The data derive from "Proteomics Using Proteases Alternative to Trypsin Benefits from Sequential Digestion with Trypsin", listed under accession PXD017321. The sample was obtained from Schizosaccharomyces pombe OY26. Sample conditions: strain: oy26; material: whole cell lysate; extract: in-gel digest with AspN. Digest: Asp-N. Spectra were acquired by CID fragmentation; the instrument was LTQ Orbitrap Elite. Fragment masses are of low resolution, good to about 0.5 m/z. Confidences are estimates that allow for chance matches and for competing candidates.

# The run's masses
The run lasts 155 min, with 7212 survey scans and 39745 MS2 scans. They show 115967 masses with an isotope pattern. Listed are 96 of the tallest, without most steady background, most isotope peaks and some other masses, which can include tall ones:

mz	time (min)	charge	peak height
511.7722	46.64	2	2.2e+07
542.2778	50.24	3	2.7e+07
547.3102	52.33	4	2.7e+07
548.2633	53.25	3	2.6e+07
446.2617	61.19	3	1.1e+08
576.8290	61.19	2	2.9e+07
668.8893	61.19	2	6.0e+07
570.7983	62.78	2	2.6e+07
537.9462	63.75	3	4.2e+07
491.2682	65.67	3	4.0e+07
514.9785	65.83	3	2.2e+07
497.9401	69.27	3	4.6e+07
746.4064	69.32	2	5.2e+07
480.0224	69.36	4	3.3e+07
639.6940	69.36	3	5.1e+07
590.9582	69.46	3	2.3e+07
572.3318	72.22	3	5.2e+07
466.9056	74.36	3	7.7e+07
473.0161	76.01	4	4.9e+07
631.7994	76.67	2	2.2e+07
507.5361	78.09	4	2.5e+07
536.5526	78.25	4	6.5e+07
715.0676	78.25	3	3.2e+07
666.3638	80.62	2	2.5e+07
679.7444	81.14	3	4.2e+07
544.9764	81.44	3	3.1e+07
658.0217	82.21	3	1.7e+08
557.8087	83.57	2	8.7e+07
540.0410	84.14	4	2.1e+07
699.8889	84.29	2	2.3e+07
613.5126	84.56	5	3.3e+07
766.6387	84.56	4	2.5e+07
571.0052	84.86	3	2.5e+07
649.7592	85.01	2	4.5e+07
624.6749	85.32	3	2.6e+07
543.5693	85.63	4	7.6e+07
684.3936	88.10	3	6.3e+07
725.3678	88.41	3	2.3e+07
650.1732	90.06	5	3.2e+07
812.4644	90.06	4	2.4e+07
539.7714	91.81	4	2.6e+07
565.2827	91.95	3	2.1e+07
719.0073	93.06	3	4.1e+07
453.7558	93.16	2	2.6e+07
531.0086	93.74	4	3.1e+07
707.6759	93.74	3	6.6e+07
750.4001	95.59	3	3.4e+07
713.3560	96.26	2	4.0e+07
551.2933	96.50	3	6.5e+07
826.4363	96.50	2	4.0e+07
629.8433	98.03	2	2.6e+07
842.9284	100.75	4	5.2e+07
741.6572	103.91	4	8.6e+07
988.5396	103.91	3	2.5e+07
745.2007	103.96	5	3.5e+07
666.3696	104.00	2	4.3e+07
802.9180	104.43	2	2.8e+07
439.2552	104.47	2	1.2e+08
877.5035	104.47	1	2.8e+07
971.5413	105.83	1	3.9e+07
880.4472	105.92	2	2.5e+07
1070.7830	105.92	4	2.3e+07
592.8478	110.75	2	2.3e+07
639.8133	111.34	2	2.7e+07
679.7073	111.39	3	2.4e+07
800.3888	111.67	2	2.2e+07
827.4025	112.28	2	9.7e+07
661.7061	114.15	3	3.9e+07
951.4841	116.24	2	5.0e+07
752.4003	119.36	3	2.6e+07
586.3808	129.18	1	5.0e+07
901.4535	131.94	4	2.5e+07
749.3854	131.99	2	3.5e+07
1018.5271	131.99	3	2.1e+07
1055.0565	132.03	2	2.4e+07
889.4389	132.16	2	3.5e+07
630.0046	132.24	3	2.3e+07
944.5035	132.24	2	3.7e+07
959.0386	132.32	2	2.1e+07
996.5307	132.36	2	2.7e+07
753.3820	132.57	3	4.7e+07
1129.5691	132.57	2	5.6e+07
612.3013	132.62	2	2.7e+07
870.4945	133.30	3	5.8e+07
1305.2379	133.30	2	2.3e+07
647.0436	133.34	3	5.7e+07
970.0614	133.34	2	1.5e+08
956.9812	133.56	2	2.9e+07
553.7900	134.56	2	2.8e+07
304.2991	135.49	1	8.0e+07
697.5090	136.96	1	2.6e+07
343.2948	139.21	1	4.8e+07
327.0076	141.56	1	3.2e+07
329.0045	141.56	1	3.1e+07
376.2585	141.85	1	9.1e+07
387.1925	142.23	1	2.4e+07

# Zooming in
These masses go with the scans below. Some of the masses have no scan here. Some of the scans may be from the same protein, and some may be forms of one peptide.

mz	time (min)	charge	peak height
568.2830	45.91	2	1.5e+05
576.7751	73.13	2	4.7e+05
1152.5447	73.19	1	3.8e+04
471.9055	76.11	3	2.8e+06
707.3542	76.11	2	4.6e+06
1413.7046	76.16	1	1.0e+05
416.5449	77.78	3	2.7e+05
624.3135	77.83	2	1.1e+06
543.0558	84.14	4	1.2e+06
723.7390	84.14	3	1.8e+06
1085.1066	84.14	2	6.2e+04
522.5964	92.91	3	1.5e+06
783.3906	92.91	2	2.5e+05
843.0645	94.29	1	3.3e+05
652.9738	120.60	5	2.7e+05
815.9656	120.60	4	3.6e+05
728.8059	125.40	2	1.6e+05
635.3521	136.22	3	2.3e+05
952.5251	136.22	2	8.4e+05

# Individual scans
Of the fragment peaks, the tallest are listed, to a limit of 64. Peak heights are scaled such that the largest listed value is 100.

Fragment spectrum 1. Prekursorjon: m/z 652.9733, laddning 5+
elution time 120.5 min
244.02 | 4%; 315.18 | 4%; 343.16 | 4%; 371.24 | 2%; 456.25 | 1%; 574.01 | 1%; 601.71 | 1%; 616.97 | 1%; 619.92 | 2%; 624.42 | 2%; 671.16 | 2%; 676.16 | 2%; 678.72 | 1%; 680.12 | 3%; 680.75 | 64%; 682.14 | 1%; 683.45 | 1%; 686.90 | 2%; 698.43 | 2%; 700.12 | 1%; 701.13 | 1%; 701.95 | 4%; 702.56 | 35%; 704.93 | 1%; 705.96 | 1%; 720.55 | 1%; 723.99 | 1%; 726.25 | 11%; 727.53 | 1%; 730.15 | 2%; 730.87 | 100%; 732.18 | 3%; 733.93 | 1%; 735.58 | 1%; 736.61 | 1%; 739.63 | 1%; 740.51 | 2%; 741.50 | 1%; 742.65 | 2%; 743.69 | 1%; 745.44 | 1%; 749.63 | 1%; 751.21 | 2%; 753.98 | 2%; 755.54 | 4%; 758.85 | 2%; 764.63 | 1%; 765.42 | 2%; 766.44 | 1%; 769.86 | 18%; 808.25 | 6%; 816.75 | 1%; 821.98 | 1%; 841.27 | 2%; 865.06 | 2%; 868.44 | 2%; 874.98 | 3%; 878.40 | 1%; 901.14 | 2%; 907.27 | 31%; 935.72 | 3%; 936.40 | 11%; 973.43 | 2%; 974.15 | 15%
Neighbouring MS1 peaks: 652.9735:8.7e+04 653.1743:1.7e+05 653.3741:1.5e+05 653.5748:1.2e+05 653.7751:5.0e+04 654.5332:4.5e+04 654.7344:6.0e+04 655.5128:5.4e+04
Shortlist:
1. DAGVLSPTVVEYVEKSLELKTYVPALKLAK: 0.90
Ion assignments:
ion	m/z
b14++	730.87
y24+++	907.27
y19-NH3+++ or y19-H2O+++	726.25
b4	343.16
b3	244.02
a4	315.18
y7	740.51

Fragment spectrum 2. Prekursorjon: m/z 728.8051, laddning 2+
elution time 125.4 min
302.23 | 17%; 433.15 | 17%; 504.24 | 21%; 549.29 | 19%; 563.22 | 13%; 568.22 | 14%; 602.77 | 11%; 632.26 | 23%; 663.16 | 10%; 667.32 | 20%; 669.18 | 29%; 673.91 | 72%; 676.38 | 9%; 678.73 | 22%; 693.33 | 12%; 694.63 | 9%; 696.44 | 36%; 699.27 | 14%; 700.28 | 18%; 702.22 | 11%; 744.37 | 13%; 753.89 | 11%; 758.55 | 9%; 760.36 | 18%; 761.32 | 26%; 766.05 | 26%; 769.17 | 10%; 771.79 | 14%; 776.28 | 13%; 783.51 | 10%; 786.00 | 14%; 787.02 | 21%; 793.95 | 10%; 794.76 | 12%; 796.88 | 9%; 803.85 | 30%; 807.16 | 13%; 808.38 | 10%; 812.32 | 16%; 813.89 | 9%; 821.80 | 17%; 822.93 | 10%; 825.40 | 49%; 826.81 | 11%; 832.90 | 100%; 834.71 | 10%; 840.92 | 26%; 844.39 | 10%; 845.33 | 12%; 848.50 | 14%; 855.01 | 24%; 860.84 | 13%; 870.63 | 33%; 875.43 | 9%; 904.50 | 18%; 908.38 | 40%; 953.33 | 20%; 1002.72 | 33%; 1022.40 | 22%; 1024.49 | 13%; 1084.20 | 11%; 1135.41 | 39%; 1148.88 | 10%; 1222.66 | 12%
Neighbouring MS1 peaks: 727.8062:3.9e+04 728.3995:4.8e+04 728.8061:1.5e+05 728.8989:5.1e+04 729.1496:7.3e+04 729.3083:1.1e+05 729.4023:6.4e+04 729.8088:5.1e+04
Shortlist:
1. DWMAQEFNLSES: 0.99
Ion assignments:
ion	m/z
y7	825.40
b7	908.38
b9	1135.41
y6	696.44
b6	761.32
b5	632.26
b8	1022.40
b4	504.24
y8	953.33
y5	549.29
b3	433.15
b2	302.23
b6-NH3	744.37
y9	1024.49
b10	1222.66

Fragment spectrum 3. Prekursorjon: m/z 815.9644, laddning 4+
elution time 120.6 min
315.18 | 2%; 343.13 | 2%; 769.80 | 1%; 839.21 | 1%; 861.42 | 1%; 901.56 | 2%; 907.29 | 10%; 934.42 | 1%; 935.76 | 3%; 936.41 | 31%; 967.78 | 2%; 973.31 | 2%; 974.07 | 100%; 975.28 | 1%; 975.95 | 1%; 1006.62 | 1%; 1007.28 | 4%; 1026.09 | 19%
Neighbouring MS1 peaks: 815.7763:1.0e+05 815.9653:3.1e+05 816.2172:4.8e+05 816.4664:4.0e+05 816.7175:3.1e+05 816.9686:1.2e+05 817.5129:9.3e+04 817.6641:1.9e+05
Shortlist:
1. DAGVLSPTVVEYVEKSLELKTYVPALKLAK: 0.90
Ion assignments:
ion	m/z
y28+++	1026.09
y24+++	907.29
y26-H2O+++	967.78
b4	343.13

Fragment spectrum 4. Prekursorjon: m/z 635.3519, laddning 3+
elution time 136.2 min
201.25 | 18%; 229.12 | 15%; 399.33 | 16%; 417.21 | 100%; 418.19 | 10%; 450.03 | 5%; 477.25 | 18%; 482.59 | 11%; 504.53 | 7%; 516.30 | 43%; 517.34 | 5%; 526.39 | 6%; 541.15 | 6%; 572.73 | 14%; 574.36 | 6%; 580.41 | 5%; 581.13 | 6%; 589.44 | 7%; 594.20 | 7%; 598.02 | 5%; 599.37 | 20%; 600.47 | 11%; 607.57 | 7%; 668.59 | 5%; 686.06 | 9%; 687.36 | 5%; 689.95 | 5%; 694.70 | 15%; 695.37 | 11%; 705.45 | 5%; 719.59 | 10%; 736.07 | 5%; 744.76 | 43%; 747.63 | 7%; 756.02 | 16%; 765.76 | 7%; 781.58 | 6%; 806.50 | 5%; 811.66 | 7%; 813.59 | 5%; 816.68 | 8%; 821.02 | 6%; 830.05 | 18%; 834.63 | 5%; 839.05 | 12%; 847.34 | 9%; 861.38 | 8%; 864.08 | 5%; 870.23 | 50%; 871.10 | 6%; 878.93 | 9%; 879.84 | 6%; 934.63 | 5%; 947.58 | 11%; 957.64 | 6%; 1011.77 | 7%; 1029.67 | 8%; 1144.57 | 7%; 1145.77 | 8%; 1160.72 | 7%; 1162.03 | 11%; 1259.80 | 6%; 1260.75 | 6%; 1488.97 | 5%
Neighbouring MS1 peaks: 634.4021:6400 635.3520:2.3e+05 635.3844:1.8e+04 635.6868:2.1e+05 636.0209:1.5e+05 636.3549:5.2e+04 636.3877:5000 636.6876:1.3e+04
Shortlist:
1. DIFTPLFLGASLIVPTAE: 0.90
Ion assignments:
ion	m/z
y4	417.21
b17-H2O++	870.23
b14++	744.76
y5	516.30
a2 or y2-H2O	201.25
b4	477.25
y15-H2O++	756.02
b13++	694.70
b2	229.12
b11-H2O++	572.73
b8	947.58
y4 isotope	418.19
b17++	878.93
b13-H2O++	686.06
b11-H2O	1144.57
y10	957.64
b5	574.36
y14-H2O++	705.45
b6	687.36
y5 isotope	517.34
a7	806.50

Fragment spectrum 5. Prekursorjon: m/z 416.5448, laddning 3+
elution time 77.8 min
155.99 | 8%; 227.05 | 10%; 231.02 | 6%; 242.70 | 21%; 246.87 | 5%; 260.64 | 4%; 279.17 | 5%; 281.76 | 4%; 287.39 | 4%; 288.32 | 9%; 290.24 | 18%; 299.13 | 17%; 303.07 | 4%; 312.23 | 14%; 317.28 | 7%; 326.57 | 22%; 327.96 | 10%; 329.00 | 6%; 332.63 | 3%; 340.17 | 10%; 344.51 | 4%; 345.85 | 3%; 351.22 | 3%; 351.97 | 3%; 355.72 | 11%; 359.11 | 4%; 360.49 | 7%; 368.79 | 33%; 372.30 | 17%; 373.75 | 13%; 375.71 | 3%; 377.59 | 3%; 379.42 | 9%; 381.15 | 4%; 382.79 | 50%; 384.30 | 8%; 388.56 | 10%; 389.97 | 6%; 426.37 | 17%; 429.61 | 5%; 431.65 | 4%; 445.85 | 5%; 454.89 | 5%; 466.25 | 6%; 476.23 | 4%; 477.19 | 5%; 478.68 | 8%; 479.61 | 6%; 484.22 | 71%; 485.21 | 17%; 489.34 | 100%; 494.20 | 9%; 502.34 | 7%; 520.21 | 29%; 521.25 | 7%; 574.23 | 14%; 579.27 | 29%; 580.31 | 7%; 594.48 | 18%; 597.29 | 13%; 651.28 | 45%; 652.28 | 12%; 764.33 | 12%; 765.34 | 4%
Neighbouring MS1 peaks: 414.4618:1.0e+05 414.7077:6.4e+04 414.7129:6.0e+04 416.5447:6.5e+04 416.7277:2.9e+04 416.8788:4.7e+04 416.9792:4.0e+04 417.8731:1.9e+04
Shortlist:
1. DRFTMLSGIAH: 0.99
Ion assignments:
ion	m/z
y5	484.22
b6++	382.79
b5	651.28
y6-H2O	579.27
b4	520.21
y5++	242.70
y6-H2O++	290.24
y6++	299.13
y5 isotope	485.21
b7++	426.37
b6-H2O++	373.75
y6	597.29
b5 isotope	652.28
b6	764.33
y7-H2O++	355.72
y3	340.17
y2	227.05
y1	155.99
y6-H2O isotope	580.31
b4 isotope	521.25
y5-H2O	466.25
b6 isotope	765.34
b4++	260.64

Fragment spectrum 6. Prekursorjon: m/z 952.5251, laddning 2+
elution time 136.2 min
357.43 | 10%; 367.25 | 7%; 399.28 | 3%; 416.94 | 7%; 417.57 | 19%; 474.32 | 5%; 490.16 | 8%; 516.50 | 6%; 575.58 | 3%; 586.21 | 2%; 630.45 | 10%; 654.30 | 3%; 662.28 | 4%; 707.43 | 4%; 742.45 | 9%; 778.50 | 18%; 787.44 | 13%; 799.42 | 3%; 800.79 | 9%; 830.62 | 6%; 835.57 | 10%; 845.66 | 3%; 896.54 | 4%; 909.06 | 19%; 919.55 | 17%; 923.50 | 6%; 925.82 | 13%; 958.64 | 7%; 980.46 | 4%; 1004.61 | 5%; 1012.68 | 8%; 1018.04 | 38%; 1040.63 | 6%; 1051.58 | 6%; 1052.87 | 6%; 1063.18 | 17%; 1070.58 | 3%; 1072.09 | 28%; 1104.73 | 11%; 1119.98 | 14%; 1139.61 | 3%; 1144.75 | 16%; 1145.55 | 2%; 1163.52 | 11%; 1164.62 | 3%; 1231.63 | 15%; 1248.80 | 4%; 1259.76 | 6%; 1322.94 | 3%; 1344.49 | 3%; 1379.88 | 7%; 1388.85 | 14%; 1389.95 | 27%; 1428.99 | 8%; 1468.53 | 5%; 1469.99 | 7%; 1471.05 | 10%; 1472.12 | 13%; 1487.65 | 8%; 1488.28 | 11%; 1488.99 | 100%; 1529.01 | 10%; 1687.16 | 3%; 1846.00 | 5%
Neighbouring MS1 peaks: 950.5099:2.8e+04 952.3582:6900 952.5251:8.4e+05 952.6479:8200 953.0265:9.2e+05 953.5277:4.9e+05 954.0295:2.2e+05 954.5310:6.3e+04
Shortlist:
1. DIFTPLFLGASLIVPTAE: 0.90
Ion assignments:
ion	m/z
y4	417.57
a8	919.55
b11-H2O	1144.75
b13	1388.85
b14	1488.28
y15	1529.01
y7	742.45
b14-H2O	1469.99
y5	516.50
y11-H2O	1052.87
b9	1004.61
y4-H2O	399.28
b11-H2O isotope	1145.55

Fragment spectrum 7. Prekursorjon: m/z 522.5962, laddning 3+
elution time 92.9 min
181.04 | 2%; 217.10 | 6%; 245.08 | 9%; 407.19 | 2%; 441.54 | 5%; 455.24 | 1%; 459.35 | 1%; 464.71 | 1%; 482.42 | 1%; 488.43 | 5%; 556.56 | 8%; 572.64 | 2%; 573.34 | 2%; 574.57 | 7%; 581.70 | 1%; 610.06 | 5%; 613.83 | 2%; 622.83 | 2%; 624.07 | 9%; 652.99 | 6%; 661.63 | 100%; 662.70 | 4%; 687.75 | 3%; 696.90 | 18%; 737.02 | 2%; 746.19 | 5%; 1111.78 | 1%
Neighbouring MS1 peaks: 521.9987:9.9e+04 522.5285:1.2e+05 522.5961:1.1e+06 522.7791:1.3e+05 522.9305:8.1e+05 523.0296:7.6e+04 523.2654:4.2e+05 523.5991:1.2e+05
Shortlist:
1. DEPIPSLHHAFFVG: 0.90
Ion assignments:
ion	m/z
y12++	661.63
b2	245.08
y10++	556.56
a2	217.10
b13++	746.19
y12+++	441.54
b4	455.24

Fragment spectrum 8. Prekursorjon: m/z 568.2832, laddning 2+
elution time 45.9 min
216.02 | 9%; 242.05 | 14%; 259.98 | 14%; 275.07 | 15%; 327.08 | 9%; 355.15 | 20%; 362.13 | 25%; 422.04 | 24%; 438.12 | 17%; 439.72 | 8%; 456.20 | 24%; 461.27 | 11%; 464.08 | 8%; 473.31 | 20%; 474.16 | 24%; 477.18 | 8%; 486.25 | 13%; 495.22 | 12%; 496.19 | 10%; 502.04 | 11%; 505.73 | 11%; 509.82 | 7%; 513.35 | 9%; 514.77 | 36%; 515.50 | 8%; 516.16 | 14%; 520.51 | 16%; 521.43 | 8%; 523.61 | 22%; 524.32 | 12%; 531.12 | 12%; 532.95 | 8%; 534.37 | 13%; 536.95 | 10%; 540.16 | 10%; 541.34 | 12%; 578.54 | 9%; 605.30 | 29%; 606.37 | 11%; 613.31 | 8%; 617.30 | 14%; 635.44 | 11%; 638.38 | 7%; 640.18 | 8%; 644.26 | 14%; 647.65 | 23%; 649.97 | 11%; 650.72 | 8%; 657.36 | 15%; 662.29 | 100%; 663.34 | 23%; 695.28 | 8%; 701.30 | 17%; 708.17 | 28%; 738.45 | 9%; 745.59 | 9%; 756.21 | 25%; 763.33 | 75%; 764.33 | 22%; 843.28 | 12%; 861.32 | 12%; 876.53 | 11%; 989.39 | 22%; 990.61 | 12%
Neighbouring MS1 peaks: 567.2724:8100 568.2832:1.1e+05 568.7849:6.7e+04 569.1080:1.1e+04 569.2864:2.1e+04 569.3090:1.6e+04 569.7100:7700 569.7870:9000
Shortlist:
1. DGSLTGGSVSKGA: 0.99
Ion assignments:
ion	m/z
y8	662.29
y9	763.33
b12-H2O++	514.77
y7	605.30
y4	362.13
b9-H2O	756.21
b5	474.16
b5-H2O	456.20
y8 isotope	663.34
y9 isotope	764.33
b11	989.39
b4-H2O	355.15
y3	275.07
y8-H2O	644.26
b3	259.98
b3-H2O	242.05
b10	861.32
b10-H2O	843.28
b6	531.12
y5	461.27
y7 isotope	606.37
y10	876.53

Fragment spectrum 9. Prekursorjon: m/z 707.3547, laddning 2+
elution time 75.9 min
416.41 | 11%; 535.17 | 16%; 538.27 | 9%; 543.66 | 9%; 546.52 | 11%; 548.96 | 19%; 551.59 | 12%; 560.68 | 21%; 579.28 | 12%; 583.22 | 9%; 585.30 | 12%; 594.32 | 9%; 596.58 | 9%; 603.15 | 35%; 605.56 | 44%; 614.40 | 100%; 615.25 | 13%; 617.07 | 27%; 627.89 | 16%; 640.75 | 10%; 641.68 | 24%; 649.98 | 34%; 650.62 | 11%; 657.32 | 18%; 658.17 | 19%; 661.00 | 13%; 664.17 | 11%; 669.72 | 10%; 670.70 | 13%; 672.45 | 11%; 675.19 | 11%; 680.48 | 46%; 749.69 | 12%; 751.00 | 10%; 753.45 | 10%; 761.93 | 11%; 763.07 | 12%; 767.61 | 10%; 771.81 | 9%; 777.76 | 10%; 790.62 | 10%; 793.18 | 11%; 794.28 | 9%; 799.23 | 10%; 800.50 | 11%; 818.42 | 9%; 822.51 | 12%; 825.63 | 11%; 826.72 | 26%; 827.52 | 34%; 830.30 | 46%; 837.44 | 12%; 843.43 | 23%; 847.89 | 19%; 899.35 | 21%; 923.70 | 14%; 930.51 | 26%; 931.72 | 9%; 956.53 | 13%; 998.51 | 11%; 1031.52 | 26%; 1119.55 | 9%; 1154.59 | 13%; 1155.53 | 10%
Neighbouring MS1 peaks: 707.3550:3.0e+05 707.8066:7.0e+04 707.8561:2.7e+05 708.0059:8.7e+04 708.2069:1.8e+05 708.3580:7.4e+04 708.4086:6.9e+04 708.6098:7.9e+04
Shortlist:
1. DAPVTSYTYRQI: 0.99
Ion assignments:
ion	m/z
y10++	614.40
y5	680.48
y10-H2O++	605.56
y11++	649.98
y7	930.51
y8	1031.52
y6	843.43
b10	1154.59
y4	579.28
y3	416.41
b9	998.51
b10 isotope	1155.53

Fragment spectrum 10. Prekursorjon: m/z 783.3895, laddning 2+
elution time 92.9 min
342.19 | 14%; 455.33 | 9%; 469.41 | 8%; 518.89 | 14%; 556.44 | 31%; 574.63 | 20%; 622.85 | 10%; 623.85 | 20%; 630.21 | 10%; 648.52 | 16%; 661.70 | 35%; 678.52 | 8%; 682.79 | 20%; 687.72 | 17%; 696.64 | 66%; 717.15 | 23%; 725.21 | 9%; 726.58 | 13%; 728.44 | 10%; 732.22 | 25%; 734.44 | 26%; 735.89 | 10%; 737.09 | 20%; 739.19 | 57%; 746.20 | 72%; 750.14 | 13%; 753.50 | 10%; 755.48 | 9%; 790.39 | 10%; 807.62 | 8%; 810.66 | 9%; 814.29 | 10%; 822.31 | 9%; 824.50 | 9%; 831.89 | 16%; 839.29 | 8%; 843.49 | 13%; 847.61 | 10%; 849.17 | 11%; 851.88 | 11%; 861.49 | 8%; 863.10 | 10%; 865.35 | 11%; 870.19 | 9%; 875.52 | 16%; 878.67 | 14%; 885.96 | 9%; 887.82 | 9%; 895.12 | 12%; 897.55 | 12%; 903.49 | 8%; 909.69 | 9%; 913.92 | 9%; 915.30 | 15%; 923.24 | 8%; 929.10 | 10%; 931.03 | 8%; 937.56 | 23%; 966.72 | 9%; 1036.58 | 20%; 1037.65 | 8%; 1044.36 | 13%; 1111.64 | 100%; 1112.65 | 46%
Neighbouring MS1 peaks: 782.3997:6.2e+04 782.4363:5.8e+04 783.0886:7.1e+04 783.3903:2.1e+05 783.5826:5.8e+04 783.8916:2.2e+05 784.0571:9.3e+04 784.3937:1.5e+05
The same neutral mass as scan 7, at another charge and at about the same time. Recurring here: scan 7's b4, b13++, y10++ and y12++.
Shortlist:
1. DEPIPSLHHAFFVG: 0.99
Ion assignments:
ion	m/z
y10	1111.64
b13++	746.20
b12++	696.64
y10 isotope	1112.65
y12++	661.70
y10++	556.44
b7-H2O	734.44
b3	342.19
y7	814.29
b4	455.33
y4	469.41

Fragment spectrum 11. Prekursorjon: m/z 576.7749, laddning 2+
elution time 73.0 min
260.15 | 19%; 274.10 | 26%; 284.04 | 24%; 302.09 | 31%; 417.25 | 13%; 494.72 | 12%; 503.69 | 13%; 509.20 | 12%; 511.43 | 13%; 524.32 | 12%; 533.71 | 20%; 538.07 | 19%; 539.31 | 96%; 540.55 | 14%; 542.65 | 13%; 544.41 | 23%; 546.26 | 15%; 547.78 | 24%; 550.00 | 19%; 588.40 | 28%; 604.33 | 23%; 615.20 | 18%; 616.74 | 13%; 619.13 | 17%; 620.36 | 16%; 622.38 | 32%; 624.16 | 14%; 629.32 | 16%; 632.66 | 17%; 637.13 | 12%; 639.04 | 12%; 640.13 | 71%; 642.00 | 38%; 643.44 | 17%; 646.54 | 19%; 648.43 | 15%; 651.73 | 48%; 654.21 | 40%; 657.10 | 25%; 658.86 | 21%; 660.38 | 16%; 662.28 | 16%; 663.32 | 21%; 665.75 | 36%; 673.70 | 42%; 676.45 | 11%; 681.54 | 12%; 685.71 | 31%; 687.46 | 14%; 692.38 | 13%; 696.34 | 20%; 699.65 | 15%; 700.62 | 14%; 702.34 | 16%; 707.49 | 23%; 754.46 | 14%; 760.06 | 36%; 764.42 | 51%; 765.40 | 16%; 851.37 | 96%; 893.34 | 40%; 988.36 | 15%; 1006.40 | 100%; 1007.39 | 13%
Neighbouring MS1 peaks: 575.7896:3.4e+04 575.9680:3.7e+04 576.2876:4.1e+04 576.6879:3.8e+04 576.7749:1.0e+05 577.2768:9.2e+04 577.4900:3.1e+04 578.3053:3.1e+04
Shortlist:
1. DWSGYRGAIQ: 0.99
Ion assignments:
ion	m/z
b9	1006.40
y8	851.37
y7	764.42
b8	893.34
b2	302.09
a2	274.10
b2-H2O	284.04
y6	707.49
y5	544.41
y2	260.15
b9-H2O	988.36
b9 isotope	1007.39

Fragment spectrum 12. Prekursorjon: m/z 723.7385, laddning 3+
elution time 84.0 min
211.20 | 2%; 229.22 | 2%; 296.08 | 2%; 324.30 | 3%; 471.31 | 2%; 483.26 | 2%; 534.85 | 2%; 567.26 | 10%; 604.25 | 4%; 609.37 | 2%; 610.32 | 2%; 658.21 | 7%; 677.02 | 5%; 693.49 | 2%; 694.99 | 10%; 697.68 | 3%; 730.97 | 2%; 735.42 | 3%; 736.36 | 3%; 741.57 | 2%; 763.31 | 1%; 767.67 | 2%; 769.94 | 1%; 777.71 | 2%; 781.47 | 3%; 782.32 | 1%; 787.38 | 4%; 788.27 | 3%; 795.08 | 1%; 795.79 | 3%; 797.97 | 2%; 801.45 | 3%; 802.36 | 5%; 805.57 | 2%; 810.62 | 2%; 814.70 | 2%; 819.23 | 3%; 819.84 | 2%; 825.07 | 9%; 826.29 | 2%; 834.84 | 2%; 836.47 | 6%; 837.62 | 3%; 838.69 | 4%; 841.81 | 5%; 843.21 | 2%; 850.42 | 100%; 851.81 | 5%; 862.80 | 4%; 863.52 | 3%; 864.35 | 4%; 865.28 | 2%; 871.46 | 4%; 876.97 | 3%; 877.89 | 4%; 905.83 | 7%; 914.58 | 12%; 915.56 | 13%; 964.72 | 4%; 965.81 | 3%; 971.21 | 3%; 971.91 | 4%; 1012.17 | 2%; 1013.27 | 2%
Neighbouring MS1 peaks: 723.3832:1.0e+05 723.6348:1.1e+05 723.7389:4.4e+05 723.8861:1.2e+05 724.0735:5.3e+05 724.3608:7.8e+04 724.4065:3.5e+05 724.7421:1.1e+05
Shortlist:
1. DILQHVLHLKSEQTGVVVGP: 0.90
Ion assignments:
ion	m/z
b15++ or y16++	850.42
y17++	914.58
y16+++ or b15+++	567.26
y18++	971.21
b7-H2O	801.45

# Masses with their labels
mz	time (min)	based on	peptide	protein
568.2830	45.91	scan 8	DGSLTGGSVSKGA	lys1
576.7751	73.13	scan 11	DWSGYRGAIQ	lys1
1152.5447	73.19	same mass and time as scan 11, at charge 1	DWSGYRGAIQ	lys1
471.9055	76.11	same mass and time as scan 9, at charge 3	DAPVTSYTYRQI	lys1
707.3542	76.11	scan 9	DAPVTSYTYRQI	lys1
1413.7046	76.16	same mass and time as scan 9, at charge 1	DAPVTSYTYRQI	lys1
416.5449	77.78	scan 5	DRFTMLSGIAH	lys1
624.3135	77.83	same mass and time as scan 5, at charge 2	DRFTMLSGIAH	lys1
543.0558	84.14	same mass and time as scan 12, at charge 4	DILQHVLHLKSEQTGVVVGP	lys1
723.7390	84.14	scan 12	DILQHVLHLKSEQTGVVVGP	lys1
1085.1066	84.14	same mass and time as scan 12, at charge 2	DILQHVLHLKSEQTGVVVGP	lys1
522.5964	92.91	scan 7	DEPIPSLHHAFFVG	lys1
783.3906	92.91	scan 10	DEPIPSLHHAFFVG	lys1
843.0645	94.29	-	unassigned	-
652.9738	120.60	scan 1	DAGVLSPTVVEYVEKSLELKTYVPALKLAK	lys1
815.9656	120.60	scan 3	DAGVLSPTVVEYVEKSLELKTYVPALKLAK	lys1
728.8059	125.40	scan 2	DWMAQEFNLSES	lys1
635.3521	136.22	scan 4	DIFTPLFLGASLIVPTAE	lys1
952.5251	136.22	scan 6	DIFTPLFLGASLIVPTAE	lys1

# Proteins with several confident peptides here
- Scans 1, 2, 3, 4, 5, 6, 7, 8, 9, 10, 11 and 12: 9 peptides of L-2-aminoadipate reductase (lys1, P40976). These scans cover residues 273-282, 307-318, 393-435, 437-456, 487-509, 515-532 and 567-580 of its 1419 residues.